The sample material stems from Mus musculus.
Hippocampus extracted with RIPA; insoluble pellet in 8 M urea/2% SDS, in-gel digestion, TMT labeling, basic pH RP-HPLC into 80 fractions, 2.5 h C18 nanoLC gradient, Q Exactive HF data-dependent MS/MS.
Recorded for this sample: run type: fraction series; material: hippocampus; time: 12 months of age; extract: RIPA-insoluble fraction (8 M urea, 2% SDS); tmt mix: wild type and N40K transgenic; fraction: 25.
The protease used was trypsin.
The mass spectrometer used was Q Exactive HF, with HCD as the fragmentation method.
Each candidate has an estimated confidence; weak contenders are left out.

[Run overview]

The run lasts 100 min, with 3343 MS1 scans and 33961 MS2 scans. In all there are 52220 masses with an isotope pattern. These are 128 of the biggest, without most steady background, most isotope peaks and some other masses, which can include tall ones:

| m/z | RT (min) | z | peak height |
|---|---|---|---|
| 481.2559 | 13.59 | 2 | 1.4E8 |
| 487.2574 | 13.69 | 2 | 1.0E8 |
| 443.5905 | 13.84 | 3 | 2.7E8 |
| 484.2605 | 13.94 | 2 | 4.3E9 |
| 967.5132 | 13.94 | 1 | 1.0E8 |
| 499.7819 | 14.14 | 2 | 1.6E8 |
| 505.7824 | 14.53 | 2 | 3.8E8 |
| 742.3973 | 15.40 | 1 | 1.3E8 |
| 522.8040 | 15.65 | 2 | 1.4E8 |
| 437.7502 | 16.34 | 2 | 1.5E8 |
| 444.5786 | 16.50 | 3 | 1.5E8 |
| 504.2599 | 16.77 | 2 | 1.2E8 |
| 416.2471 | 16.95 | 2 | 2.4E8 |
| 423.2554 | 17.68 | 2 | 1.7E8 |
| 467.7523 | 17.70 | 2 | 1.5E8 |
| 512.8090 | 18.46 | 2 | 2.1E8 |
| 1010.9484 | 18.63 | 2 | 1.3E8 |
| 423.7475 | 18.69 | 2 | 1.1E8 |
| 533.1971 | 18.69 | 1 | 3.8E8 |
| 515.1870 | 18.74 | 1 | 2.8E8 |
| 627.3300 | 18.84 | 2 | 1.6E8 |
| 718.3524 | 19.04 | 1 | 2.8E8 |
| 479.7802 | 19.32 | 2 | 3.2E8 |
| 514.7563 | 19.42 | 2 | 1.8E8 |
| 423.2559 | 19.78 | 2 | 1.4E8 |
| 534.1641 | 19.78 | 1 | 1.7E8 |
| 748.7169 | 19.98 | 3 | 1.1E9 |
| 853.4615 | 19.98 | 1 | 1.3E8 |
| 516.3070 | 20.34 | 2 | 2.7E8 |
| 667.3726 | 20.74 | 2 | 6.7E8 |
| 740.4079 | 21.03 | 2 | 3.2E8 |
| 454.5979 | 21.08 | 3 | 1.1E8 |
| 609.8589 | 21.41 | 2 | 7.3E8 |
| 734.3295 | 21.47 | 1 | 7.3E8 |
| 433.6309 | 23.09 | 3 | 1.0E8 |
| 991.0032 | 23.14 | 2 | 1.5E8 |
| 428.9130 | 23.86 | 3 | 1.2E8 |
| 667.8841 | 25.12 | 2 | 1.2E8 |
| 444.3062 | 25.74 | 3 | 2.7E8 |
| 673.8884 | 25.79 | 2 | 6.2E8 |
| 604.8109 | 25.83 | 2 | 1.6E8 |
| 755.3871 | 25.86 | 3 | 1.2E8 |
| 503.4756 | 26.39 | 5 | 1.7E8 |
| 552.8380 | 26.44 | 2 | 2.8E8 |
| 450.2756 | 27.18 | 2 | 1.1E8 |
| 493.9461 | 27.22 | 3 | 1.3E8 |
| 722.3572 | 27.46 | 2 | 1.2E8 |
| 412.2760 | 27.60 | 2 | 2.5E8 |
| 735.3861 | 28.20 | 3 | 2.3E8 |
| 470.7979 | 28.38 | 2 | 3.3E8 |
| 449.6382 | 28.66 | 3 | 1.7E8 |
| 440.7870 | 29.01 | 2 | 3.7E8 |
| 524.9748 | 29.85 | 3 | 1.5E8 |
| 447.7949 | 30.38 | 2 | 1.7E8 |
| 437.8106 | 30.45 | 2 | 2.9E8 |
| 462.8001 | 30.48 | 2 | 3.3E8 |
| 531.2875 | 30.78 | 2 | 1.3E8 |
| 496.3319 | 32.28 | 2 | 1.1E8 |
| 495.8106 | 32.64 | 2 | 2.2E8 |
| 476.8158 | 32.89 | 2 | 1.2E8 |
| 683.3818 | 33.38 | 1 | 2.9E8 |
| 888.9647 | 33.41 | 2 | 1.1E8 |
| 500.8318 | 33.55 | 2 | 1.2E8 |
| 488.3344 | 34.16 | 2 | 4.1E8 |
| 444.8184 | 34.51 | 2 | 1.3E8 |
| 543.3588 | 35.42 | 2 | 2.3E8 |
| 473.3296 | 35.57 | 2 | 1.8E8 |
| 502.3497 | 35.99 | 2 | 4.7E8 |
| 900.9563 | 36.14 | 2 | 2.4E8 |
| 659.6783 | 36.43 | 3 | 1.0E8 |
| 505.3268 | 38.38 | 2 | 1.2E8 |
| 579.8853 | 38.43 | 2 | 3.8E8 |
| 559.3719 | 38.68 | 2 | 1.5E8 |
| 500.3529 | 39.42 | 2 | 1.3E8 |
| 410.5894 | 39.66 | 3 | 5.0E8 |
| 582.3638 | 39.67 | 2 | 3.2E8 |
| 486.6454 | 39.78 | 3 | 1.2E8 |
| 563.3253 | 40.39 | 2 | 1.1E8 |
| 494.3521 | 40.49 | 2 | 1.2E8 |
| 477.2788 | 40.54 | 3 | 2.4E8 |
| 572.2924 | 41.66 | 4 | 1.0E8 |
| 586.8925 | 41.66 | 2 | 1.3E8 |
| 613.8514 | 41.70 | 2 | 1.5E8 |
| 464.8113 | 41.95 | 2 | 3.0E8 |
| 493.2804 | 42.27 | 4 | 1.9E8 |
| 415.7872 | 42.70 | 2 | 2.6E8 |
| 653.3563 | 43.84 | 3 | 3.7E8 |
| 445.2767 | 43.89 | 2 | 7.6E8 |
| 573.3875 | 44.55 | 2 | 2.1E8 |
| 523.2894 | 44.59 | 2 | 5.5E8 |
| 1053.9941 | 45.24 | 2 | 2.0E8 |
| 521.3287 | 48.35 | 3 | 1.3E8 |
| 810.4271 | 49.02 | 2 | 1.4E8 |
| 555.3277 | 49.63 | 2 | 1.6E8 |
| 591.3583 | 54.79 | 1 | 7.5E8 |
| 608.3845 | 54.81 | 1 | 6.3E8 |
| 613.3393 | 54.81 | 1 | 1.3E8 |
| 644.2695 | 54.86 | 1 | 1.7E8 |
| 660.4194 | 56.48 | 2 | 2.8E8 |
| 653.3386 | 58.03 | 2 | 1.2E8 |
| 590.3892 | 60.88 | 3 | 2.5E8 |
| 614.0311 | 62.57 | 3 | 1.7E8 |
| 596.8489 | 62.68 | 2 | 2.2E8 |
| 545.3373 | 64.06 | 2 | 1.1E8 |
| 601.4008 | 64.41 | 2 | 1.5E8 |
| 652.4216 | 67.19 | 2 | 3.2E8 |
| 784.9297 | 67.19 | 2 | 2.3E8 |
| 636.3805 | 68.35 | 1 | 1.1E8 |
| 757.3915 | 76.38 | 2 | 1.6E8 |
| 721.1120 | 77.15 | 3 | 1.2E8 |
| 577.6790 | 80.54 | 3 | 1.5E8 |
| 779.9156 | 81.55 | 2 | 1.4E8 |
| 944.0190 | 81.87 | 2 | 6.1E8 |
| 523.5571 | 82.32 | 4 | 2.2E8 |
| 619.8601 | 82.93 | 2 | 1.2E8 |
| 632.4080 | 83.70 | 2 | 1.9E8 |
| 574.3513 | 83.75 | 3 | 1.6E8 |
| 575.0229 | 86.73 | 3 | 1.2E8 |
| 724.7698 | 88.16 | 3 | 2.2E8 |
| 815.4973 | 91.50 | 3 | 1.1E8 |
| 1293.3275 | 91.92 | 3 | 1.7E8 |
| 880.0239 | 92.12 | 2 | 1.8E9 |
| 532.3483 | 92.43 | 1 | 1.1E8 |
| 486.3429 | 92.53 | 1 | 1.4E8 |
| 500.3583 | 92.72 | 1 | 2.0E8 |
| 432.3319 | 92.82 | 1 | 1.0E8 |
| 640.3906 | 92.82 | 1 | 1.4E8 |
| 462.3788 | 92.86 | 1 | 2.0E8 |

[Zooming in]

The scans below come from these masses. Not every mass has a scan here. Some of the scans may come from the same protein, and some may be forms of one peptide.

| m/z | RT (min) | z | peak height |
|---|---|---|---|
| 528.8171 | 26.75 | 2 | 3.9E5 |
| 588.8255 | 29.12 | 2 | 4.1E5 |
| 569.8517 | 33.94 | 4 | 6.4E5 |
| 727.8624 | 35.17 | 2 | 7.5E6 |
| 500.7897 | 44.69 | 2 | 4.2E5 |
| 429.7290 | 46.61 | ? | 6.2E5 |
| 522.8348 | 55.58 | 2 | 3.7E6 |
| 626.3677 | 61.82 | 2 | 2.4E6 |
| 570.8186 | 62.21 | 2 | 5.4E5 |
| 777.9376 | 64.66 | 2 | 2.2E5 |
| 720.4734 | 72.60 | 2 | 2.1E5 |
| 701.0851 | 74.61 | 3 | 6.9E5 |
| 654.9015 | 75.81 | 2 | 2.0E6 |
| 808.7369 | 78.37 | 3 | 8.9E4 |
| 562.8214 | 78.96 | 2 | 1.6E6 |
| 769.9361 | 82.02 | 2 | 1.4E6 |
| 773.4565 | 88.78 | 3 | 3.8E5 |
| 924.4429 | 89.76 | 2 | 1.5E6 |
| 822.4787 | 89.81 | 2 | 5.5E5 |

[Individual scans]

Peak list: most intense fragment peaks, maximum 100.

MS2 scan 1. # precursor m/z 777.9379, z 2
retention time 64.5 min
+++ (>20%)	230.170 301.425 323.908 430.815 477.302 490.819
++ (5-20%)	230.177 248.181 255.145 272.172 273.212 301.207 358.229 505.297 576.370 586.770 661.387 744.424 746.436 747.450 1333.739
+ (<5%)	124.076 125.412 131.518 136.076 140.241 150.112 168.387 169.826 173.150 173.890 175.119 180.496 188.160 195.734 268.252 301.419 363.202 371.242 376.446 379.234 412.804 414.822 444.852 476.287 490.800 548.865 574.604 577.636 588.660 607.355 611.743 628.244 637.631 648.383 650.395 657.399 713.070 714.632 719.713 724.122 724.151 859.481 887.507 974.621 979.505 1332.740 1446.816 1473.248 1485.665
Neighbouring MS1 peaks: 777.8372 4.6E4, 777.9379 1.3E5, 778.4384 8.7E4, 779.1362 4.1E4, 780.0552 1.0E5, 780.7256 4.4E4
Matches:
  (+229.16)-AGFVGM(+15.99)PPPALPR (0.99)
From: Rho guanine nucleotide exchange factor 2 (Arhgef2, Q60875)
Labelled peaks:
175.119 → y1
272.172 → y2
650.395 → y6
747.450 → y7
301.207 → b1
358.229 → b2
505.297 → b3
661.387 → b5
255.145 → y2-NH3
887.507 → y9-CH4SO
744.424 → b6-CH4SO
273.212 → a1
477.302 → a3
363.202 → internal PPPA
379.234 → internal PPAL
476.287 → internal PPPAL
230.170 → whole tag

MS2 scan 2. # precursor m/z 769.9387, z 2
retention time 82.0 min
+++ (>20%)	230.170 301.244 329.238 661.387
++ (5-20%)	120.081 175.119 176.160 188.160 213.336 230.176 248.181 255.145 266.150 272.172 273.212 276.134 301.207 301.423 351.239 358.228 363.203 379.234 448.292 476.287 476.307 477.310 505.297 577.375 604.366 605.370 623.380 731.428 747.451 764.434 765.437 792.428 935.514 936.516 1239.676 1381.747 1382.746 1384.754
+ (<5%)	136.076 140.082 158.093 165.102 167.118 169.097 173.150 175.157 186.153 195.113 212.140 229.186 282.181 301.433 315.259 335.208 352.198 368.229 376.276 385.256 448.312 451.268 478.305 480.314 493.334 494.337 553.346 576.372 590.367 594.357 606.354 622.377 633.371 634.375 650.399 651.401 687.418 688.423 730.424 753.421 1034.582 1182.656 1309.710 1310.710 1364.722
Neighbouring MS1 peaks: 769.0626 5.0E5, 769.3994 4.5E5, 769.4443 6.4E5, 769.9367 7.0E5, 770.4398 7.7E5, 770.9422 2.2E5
Compared with scan 1, the neutral mass is about 16.00 Da lighter. Recurring here: that scan's b1, b2, b3, b5, y1, y2, y6 and y7.
Matches:
  (+229.16)-AGFVGMPPPALPR (0.99)
From: Rho guanine nucleotide exchange factor 2 (Arhgef2, Q60875)
Labelled peaks:
175.119 → y1
272.172 → y2
385.256 → y3
553.346 → y5
650.399 → y6
747.451 → y7
935.514 → y9
1034.582 → y10
301.207 → b1
358.228 → b2
505.297 → b3
604.366 → b4
661.387 → b5
792.428 → b6
158.093 → y1-NH3
255.145 → y2-NH3
368.229 → y3-NH3
633.371 → y6-NH3
730.424 → y7-NH3
273.212 → a1
576.372 → a4
764.434 → a6
266.150 → internal PPA
282.181 → internal PAL
363.203 → internal PPPA
379.234 → internal PPAL
476.287 → internal PPPAL
120.081 → imm(F)
230.170 → whole tag

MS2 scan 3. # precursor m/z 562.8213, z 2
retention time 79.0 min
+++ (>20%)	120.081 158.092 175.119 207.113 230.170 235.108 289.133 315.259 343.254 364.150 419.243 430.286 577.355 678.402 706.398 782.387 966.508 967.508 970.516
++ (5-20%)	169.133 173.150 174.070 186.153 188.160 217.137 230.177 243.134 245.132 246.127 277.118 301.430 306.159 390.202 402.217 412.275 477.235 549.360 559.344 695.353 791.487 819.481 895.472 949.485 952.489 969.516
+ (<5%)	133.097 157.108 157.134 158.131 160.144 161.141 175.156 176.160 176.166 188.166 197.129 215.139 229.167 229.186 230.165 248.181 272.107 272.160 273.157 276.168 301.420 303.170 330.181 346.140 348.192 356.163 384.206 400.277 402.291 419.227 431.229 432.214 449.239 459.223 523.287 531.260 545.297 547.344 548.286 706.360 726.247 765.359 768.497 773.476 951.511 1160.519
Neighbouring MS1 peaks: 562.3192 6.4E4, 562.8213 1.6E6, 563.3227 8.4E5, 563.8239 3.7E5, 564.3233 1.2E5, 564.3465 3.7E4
Matches:
  (+229.16)-ISFELMR (0.99)
From: E3 ubiquitin-protein ligase CHIP (Stub1, Q9WUD1)
Labelled peaks:
175.119 → y1
306.159 → y2
419.243 → y3
548.286 → y4
695.353 → y5
782.387 → y6
343.254 → b1
430.286 → b2
577.355 → b3
706.398 → b4
819.481 → b5
157.108 → y1-H2O
158.092 → y1-NH3
289.133 → y2-NH3
402.217 → y3-NH3
531.260 → y4-NH3
765.359 → y6-NH3
412.275 → b2-H2O
559.344 → b3-H2O
315.259 → a1
402.291 → a2
549.360 → a3
678.402 → a4
791.487 → a5
207.113 → internal SF-CO
215.139 → internal EL-CO
217.137 → internal LM-CO
235.108 → internal SF
243.134 → internal EL
245.132 → internal LM
277.118 → internal FE
346.140 → internal SFE-H2O
364.150 → internal SFE
390.202 → internal FEL
477.235 → internal SFEL
120.081 → imm(F)
230.170 → whole tag

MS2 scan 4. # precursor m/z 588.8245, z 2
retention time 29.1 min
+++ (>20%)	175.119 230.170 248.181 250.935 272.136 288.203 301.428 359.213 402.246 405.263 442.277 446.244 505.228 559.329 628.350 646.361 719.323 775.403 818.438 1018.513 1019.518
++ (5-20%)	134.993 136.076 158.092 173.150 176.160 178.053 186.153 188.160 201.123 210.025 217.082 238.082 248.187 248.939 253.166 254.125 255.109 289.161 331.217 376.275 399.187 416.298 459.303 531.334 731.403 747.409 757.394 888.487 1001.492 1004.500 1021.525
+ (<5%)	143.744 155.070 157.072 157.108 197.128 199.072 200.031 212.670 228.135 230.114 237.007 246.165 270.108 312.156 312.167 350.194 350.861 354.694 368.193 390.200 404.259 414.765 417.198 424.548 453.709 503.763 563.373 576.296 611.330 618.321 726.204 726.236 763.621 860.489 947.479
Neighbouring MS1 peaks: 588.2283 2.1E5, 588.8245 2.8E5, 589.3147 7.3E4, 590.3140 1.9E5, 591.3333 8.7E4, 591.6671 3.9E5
Matches:
  (+229.16)-ESLSEINR (0.99)
From: Rho family-interacting cell polarization regulator 2 (Ripor2, Q80U16)
Labelled peaks:
175.119 → y1
289.161 → y2
402.246 → y3
618.321 → y5
731.403 → y6
818.438 → y7
359.213 → b1
446.244 → b2
559.329 → b3
646.361 → b4
775.403 → b5
888.487 → b6
157.108 → y1-H2O
158.092 → y1-NH3
272.136 → y2-NH3
628.350 → b4-H2O
757.394 → b5-H2O
331.217 → a1
531.334 → a3
747.409 → a5
860.489 → a6
417.198 → internal SLSE
230.170 → whole tag

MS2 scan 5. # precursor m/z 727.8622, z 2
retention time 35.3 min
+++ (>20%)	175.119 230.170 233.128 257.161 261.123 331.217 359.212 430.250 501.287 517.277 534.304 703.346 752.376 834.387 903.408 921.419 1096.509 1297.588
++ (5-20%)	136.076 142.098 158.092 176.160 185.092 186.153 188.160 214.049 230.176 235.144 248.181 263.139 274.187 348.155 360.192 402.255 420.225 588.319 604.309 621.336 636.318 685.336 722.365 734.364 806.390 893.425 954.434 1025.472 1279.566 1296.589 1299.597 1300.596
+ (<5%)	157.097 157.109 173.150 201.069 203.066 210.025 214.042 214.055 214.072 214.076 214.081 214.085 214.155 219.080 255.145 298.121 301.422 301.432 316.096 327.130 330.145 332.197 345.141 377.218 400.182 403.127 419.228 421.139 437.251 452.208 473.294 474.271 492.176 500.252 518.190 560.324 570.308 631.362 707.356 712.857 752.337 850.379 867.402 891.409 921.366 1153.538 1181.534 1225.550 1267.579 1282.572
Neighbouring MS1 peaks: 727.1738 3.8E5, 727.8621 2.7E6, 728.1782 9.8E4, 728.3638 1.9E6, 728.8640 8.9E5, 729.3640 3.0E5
Matches:
  (+229.16)-EAASDMSPYVR (0.99)
From: AP-3 complex subunit beta-2 (Ap3b2, Q9JME5)
Labelled peaks:
175.119 → y1
274.187 → y2
437.251 → y3
534.304 → y4
621.336 → y5
752.376 → y6
867.402 → y7
954.434 → y8
1025.472 → y9
1096.509 → y10
359.212 → b1
430.250 → b2
501.287 → b3
588.319 → b4
703.346 → b5
834.387 → b6
921.419 → b7
1181.534 → b9
157.109 → y1-H2O
158.092 → y1-NH3
257.161 → y2-NH3
420.225 → y3-NH3
517.277 → y4-NH3
604.309 → y5-NH3
734.364 → y6-H2O
850.379 → y7-NH3
570.308 → b4-H2O
685.336 → b5-H2O
903.408 → b7-H2O
331.217 → a1
402.255 → a2
473.294 → a3
560.324 → a4
806.390 → a6
893.425 → a7
1153.538 → a9
157.097 → internal SP-CO
185.092 → internal SP
201.069 → internal MS-H2O
203.066 → internal SD
219.080 → internal MS
233.128 → internal PY-CO
235.144 → internal YV-CO
261.123 → internal PY
263.139 → internal YV
330.145 → internal SPY-H2O
345.141 → internal AASD
348.155 → internal SPY
360.192 → internal PYV
421.139 → internal SDMS
136.076 → imm(Y)
230.170 → whole tag

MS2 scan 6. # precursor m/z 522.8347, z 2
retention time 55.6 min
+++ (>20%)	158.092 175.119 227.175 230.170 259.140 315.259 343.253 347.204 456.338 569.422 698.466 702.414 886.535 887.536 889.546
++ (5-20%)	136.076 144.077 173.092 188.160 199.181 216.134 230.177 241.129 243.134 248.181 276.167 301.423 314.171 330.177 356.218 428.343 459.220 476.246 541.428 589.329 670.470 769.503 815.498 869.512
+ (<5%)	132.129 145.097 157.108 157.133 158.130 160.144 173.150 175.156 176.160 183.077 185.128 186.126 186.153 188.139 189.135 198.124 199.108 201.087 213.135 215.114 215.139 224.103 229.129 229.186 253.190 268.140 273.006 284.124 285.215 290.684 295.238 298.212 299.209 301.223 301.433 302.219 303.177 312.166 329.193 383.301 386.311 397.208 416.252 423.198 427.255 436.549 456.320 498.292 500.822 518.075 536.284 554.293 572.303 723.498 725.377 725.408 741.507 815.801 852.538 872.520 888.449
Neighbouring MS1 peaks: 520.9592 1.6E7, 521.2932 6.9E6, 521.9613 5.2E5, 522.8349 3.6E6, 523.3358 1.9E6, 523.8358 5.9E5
Matches:
  (+229.16)-LLLEATR (0.99)
From: RNA-binding protein 28 (Rbm28, Q8CGC6)
Labelled peaks:
175.119 → y1
276.167 → y2
347.204 → y3
476.246 → y4
589.329 → y5
702.414 → y6
343.253 → b1
456.338 → b2
569.422 → b3
698.466 → b4
769.503 → b5
157.108 → y1-H2O
158.092 → y1-NH3
259.140 → y2-NH3
329.193 → y3-H2O
330.177 → y3-NH3
459.220 → y4-NH3
572.303 → y5-NH3
852.538 → b6-H2O
315.259 → a1
428.343 → a2
541.428 → a3
670.470 → a4
741.507 → a5
145.097 → internal AT-CO
173.092 → internal AT
183.077 → internal EA-H2O
199.181 → internal LL-CO
201.087 → internal EA
215.139 → internal LE-CO
227.175 → internal LL
243.134 → internal LE
314.171 → internal LEA
356.218 → internal LLE
427.255 → internal LLEA
230.170 → whole tag

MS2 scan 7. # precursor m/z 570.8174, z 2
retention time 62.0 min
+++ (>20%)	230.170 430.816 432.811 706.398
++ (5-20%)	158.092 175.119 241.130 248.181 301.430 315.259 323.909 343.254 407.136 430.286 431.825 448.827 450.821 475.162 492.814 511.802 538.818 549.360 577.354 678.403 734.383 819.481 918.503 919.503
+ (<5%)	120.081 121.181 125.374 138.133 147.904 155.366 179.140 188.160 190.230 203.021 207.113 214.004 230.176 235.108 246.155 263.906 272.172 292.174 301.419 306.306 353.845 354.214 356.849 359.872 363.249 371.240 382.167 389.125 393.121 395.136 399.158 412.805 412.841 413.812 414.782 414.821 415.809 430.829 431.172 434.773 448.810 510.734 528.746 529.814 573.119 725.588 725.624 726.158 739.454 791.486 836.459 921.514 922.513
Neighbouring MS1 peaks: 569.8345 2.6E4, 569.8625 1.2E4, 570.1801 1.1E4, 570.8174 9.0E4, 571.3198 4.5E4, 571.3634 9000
Against scan 3, this peptide measures about 15.99 Da heavier. Recurring here: scan 3's b1, b2, b3, b4, b5 and y1.
Matches:
  (+229.16)-ISFELM(+15.99)R (0.98)
From: E3 ubiquitin-protein ligase CHIP (Stub1, Q9WUD1)
Labelled peaks:
175.119 → y1
343.254 → b1
430.286 → b2
577.354 → b3
706.398 → b4
819.481 → b5
158.092 → y1-NH3
371.240 → y3-CH4SO
734.383 → y6-CH4SO
315.259 → a1
549.360 → a3
678.403 → a4
791.486 → a5
538.818 → precursor-CH4SO(2+)
120.081 → imm(F)
230.170 → whole tag

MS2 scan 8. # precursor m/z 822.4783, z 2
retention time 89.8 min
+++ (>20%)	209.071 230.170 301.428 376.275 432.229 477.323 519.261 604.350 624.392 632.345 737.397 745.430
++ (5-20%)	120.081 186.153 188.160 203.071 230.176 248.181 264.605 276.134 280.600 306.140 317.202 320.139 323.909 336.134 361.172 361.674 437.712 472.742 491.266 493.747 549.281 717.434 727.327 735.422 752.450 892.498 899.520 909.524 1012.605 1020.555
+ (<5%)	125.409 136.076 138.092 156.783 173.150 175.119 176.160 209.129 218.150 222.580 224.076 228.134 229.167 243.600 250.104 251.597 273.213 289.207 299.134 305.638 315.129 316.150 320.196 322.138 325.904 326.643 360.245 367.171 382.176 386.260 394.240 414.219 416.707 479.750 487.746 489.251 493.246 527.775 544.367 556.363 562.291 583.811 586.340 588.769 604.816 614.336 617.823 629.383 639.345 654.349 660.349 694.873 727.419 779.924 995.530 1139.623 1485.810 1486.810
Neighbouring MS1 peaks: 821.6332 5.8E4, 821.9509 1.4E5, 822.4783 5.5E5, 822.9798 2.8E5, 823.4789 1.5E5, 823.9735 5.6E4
Matches:
  (+229.16)-SDSIIFQFTK(+229.16) (0.99)
From: Tyrosine-protein kinase JAK2 (Jak2, Q62120)
Labelled peaks:
376.275 → y1
477.323 → y2
624.392 → y3
752.450 → y4
899.520 → y5
1012.605 → y6
317.202 → b1
432.229 → b2
519.261 → b3
632.345 → b4
745.430 → b5
892.498 → b6
1020.555 → b7
735.422 → y4-NH3
414.219 → b2-H2O
614.336 → b4-H2O
727.419 → b5-H2O
289.207 → a1
491.266 → a3
604.350 → a4
717.434 → a5
276.134 → internal FQ
316.150 → internal DSI
120.081 → imm(F)
230.170 → whole tag

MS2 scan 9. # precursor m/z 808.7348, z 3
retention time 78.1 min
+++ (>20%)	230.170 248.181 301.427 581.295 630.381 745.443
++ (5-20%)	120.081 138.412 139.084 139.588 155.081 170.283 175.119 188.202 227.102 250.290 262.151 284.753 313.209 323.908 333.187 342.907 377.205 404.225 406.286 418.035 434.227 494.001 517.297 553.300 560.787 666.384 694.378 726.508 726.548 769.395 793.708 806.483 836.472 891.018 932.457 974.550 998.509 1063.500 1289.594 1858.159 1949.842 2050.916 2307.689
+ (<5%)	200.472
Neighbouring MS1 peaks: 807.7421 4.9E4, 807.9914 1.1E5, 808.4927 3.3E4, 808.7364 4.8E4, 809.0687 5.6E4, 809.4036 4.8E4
Matches:
  (+229.16)-GM(+15.99)FLISSGPPEMYEVHAASR (0.98)
From: Rho guanine nucleotide exchange factor 2 (Arhgef2, Q60875)
Labelled peaks:
175.119 → y1
262.151 → y2
333.187 → y3
404.225 → y4
769.395 → y7
932.457 → y8
1063.500 → y9
1289.594 → y11
434.227 → b2
581.295 → b3
694.378 → b4
517.297 → b3-CH4SO
630.381 → b4-CH4SO
974.550 → b8-CH4SO
553.300 → a3
666.384 → a4
120.081 → imm(F)
230.170 → whole tag

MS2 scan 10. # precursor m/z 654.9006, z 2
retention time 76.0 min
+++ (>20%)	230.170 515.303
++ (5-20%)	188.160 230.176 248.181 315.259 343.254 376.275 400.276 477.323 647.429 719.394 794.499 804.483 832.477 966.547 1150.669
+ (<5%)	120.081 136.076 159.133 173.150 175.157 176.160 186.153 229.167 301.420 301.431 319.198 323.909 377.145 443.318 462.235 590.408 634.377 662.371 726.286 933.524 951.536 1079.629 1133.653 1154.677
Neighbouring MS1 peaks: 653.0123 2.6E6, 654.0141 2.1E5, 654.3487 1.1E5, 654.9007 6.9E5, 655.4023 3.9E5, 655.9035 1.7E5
Matches:
  (+229.16)-IGDFGLTK(+229.16) (0.99)
From: Tyrosine-protein kinase JAK2 (Jak2, Q62120) (or a close relative)
Labelled peaks:
376.275 → y1
477.323 → y2
590.408 → y3
647.429 → y4
794.499 → y5
966.547 → y7
343.254 → b1
400.276 → b2
515.303 → b3
662.371 → b4
719.394 → b5
832.477 → b6
933.524 → b7
315.259 → a1
634.377 → a4
804.483 → a6
377.145 → internal GDFG
120.081 → imm(F)
230.170 → whole tag

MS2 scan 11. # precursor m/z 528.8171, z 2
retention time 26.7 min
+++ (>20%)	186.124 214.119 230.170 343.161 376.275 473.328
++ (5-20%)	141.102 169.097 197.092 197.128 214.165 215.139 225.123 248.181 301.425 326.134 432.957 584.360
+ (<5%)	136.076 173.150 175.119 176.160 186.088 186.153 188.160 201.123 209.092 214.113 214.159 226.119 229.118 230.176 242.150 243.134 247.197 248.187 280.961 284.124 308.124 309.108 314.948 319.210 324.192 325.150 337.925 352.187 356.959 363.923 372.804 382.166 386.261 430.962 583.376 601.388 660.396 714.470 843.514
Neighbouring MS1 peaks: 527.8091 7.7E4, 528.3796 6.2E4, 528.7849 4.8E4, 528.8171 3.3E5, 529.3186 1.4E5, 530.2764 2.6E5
Matches:
  NVELQPK(+229.16) (0.98)
From: Sodium channel protein type 2 subunit alpha (Scn2a, B1AWN6) (or a close relative)
Labelled peaks:
376.275 → y1
473.328 → y2
601.388 → y3
714.470 → y4
843.514 → y5
214.119 → b2
343.161 → b3
583.376 → y3-H2O
584.360 → y3-NH3
197.092 → b2-NH3
325.150 → b3-H2O
326.134 → b3-NH3
186.124 → a2
201.123 → internal VE-CO
215.139 → internal EL-CO
225.123 → internal EL-H2O
226.119 → internal QP
229.118 → internal VE
242.150 → internal LQ
243.134 → internal EL
230.170 → whole tag

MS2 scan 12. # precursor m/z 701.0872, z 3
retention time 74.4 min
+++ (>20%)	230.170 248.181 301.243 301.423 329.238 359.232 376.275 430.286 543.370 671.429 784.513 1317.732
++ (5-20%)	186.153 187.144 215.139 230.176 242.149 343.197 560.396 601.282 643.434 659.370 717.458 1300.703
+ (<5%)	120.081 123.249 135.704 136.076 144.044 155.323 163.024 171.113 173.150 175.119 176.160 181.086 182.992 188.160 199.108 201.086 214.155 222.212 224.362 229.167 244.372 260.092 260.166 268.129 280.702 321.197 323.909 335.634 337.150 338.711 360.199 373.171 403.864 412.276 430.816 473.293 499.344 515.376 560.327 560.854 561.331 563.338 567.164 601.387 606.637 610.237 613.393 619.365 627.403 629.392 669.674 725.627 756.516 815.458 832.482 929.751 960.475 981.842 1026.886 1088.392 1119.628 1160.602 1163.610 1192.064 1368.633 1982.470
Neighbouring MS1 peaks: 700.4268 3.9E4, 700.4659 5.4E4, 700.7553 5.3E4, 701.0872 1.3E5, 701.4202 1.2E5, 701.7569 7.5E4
Matches:
  (+229.16)-VTLQIPTSSLDANRK(+229.16) (0.99)
From: Kinesin family member 13B (Kif13b, A0A286YCV9)
Labelled peaks:
376.275 → y1
717.458 → y4
359.232 → y4(2+)
832.482 → y5
473.293 → y6(2+)
1119.628 → y8
1317.732 → y10
659.370 → y10(2+)
329.238 → b1
430.286 → b2
543.370 → b3
671.429 → b4
784.513 → b5
629.392 → y3-NH3
815.458 → y5-NH3
1300.703 → y10-NH3
412.276 → b2-H2O
301.243 → a1
515.376 → a3
643.434 → a4
756.516 → a5
171.113 → internal PT-CO
187.144 → internal TL-CO
199.108 → internal PT
214.155 → internal LQ-CO
215.139 → internal TL
242.149 → internal LQ
343.197 → internal TLQ
373.171 → internal PTSS
601.282 → internal PTSSLD
230.170 → whole tag

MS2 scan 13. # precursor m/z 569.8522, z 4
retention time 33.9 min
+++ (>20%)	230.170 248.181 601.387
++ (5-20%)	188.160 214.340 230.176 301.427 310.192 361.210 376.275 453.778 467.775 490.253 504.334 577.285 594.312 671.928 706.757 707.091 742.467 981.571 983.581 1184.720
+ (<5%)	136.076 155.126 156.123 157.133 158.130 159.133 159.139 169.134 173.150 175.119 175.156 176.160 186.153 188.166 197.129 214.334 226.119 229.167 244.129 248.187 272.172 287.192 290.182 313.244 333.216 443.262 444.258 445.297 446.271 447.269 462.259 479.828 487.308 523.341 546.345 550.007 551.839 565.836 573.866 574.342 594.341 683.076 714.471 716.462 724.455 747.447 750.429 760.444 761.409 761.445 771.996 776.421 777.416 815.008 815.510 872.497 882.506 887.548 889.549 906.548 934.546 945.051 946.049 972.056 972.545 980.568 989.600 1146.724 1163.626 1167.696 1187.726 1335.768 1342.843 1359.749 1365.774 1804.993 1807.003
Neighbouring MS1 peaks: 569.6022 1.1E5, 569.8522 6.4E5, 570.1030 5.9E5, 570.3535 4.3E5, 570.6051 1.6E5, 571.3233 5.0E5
Matches:
  (+229.16)-MESK(+229.16)PVTSK(+229.16)PQK(+229.16) (0.99)
From: RNA-binding protein 28 (Rbm28, Q8CGC6)
Labelled peaks:
376.275 → y1
504.334 → y2
601.387 → y3
479.828 → y4(2+)
523.341 → y5(2+)
1146.724 → y6
573.866 → y6(2+)
1342.843 → y8
671.928 → y8(2+)
361.210 → b1
490.253 → b2
577.285 → b3
934.546 → b4
467.775 → b4(2+)
565.836 → b6(2+)
487.308 → y2-NH3
333.216 → a1
462.259 → a2
906.548 → a4
546.345 → internal TSK(+229.16)
574.342 → internal ESK(+229.16)
742.467 → internal PVTSK(+229.16)
230.170 → whole tag

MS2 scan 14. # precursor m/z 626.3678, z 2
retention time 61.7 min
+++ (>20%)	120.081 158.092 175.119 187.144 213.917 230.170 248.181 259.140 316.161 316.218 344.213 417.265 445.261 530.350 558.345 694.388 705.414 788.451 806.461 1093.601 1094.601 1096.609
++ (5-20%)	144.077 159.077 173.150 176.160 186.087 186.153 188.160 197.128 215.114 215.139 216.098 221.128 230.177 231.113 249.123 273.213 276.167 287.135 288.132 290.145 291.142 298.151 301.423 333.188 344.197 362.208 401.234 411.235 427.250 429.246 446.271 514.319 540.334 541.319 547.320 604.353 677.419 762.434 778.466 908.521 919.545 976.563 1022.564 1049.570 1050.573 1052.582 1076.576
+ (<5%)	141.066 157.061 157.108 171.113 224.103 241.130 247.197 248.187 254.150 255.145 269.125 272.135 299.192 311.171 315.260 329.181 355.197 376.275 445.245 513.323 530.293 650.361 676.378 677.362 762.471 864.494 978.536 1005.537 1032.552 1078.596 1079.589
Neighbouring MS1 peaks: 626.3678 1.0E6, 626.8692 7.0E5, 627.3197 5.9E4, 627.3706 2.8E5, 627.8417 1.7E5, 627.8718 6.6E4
Matches:
  (+229.16)-NTIFTLGTR (0.99)
From: Vacuolar protein sorting-associated protein 52 homolog (Vps52, Q8C754)
Labelled peaks:
175.119 → y1
276.167 → y2
333.188 → y3
446.271 → y4
547.320 → y5
694.388 → y6
908.521 → y8
344.213 → b1
445.261 → b2
558.345 → b3
705.414 → b4
806.461 → b5
919.545 → b6
976.563 → b7
157.108 → y1-H2O
158.092 → y1-NH3
259.140 → y2-NH3
316.161 → y3-NH3
429.246 → y4-NH3
530.293 → y5-NH3
676.378 → y6-H2O
677.362 → y6-NH3
427.250 → b2-H2O
540.334 → b3-H2O
541.319 → b3-NH3
788.451 → b5-H2O
316.218 → a1
417.265 → a2
530.350 → a3
677.419 → a4
778.466 → a5
141.066 → internal GT-H2O
159.077 → internal GT
171.113 → internal LG
187.144 → internal TI-CO
197.128 → internal TI-H2O
215.139 → internal TI
221.128 → internal FT-CO
231.113 → internal FT-H2O
249.123 → internal FT
344.197 → internal TIF-H2O
362.208 → internal TIF
120.081 → imm(F)
230.170 → whole tag

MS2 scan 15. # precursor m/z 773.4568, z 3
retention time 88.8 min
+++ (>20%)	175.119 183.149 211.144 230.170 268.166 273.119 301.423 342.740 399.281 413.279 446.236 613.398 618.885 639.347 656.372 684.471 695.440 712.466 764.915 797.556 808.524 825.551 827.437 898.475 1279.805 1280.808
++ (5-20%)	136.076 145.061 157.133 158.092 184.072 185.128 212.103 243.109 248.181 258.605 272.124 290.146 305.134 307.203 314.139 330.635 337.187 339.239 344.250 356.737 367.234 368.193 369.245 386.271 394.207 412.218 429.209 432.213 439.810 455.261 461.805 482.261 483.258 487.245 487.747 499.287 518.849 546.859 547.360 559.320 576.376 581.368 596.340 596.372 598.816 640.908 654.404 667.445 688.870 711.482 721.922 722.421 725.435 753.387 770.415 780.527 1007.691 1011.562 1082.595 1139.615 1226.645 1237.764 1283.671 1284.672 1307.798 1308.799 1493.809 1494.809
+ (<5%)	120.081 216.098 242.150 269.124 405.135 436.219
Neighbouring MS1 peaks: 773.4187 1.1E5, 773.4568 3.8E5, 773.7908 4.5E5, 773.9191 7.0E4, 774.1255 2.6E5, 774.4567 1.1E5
Matches:
  (+229.16)-RINVLPLGSGAIAGNPLGVDR (0.99)
From: Argininosuccinate lyase (Asl, Q91YI0)
Labelled peaks:
175.119 → y1
290.146 → y2
446.236 → y4
559.320 → y5
656.372 → y6
770.415 → y7
827.437 → y8
898.475 → y9
1011.562 → y10
1082.595 → y11
1139.615 → y12
1226.645 → y13
1283.671 → y14
1493.809 → y16
386.271 → b1
613.398 → b3
307.203 → b3(2+)
712.466 → b4
356.737 → b4(2+)
825.551 → b5
413.279 → b5(2+)
461.805 → b6(2+)
546.859 → b8(2+)
618.885 → b10(2+)
1307.798 → b11
654.404 → b11(2+)
158.092 → y1-NH3
273.119 → y2-NH3
429.209 → y4-NH3
639.347 → y6-NH3
753.387 → y7-NH3
596.372 → b3-NH3
695.440 → b4-NH3
808.524 → b5-NH3
581.368 → b9-H2O(2+)
684.471 → a4
797.556 → a5
1279.805 → a11
145.061 → internal GS
157.133 → internal AI-CO
183.149 → internal LP-CO
185.128 → internal AI
211.144 → internal LP
212.103 → internal NP
216.098 → internal SGA
242.150 → internal GAI
243.109 → internal AGN
268.166 → internal PLG
269.124 → internal GNP
272.124 → internal GVD
367.234 → internal PLGV
412.218 → internal PLGSG
482.261 → internal PLGVD
483.258 → internal PLGSGA
230.170 → whole tag
547.360 → b8(2+) iso1
1280.808 → a11 iso1
1284.672 → y14 iso1
1494.809 → y16 iso1

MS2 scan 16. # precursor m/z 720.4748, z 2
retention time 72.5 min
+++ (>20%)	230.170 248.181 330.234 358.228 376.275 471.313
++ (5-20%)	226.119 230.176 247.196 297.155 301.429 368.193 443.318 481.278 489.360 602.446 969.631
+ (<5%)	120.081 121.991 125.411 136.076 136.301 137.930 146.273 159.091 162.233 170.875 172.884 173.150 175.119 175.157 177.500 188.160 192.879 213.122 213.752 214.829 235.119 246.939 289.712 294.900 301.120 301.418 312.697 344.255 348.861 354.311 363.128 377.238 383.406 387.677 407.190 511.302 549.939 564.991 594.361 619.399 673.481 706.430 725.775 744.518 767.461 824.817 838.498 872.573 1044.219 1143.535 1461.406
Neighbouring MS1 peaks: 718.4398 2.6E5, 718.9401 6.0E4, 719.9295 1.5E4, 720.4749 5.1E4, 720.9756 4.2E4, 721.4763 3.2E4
Matches:
  (+229.16)-QIPQAALLK(+229.16) (0.99)
From: Vacuolar protein sorting-associated protein 52 homolog (Vps52, Q8C754)
Labelled peaks:
376.275 → y1
489.360 → y2
602.446 → y3
673.481 → y4
744.518 → y5
872.573 → y6
969.631 → y7
358.228 → b1
471.313 → b2
767.461 → b5
838.498 → b6
330.234 → a1
443.318 → a2
226.119 → internal PQ
297.155 → internal PQA
368.193 → internal PQAA
481.278 → internal PQAAL
594.361 → internal PQAALL
230.170 → whole tag

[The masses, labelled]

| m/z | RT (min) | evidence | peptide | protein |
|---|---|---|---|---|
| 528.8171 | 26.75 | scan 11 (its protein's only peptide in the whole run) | NVELQPK(+229.16) | Scn2a (or a close relative) (rests on one peptide) |
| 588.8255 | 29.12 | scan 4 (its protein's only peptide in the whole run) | (+229.16)-ESLSEINR | Ripor2 (rests on one peptide) |
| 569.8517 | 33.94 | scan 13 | (+229.16)-MESK(+229.16)PVTSK(+229.16)PQK(+229.16) | Rbm28 |
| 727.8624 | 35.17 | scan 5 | (+229.16)-EAASDMSPYVR | Ap3b2 |
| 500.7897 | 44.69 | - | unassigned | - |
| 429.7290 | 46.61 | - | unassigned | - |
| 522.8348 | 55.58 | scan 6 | (+229.16)-LLLEATR | Rbm28 |
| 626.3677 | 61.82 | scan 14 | (+229.16)-NTIFTLGTR | Vps52 |
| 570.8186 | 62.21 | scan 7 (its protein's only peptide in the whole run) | (+229.16)-ISFELM(+15.99)R | Stub1 (rests on one peptide) |
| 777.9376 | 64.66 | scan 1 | (+229.16)-AGFVGM(+15.99)PPPALPR | Arhgef2 |
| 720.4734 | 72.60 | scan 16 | (+229.16)-QIPQAALLK(+229.16) | Vps52 |
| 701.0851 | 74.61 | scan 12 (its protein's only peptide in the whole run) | (+229.16)-VTLQIPTSSLDANRK(+229.16) | Kif13b (rests on one peptide) |
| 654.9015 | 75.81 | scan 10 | (+229.16)-IGDFGLTK(+229.16) | Jak2 (or a close relative) |
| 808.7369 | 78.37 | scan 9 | (+229.16)-GM(+15.99)FLISSGPPEMYEVHAASR | Arhgef2 |
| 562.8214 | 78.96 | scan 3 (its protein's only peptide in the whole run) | (+229.16)-ISFELMR | Stub1 (rests on one peptide) |
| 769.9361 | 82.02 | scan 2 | (+229.16)-AGFVGMPPPALPR | Arhgef2 |
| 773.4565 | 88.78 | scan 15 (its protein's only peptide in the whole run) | (+229.16)-RINVLPLGSGAIAGNPLGVDR | Asl (rests on one peptide) |
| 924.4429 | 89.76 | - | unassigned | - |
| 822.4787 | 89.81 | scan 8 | (+229.16)-SDSIIFQFTK(+229.16) | Jak2 |

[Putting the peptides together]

- Scans 1, 2 and 9: 2 peptides of Rho guanine nucleotide exchange factor 2 (Arhgef2, Q60875). These scans cover residues 538-557 and 627-639 of its 985 residues.
- Scans 6 and 13: 2 peptides of RNA-binding protein 28 (Rbm28, Q8CGC6). These scans cover residues 496-502 and 589-600 of its 750 residues.
- Scans 8 and 10: 2 peptides of Tyrosine-protein kinase JAK2 (Jak2, Q62120). These scans cover residues 488-497 and 992-999 of its 1132 residues. 1 of the peptides could also come from a close relative.
- Scans 14 and 16: 2 peptides of Vacuolar protein sorting-associated protein 52 homolog (Vps52, Q8C754). These scans cover residues 257-265 and 342-350 of its 723 residues.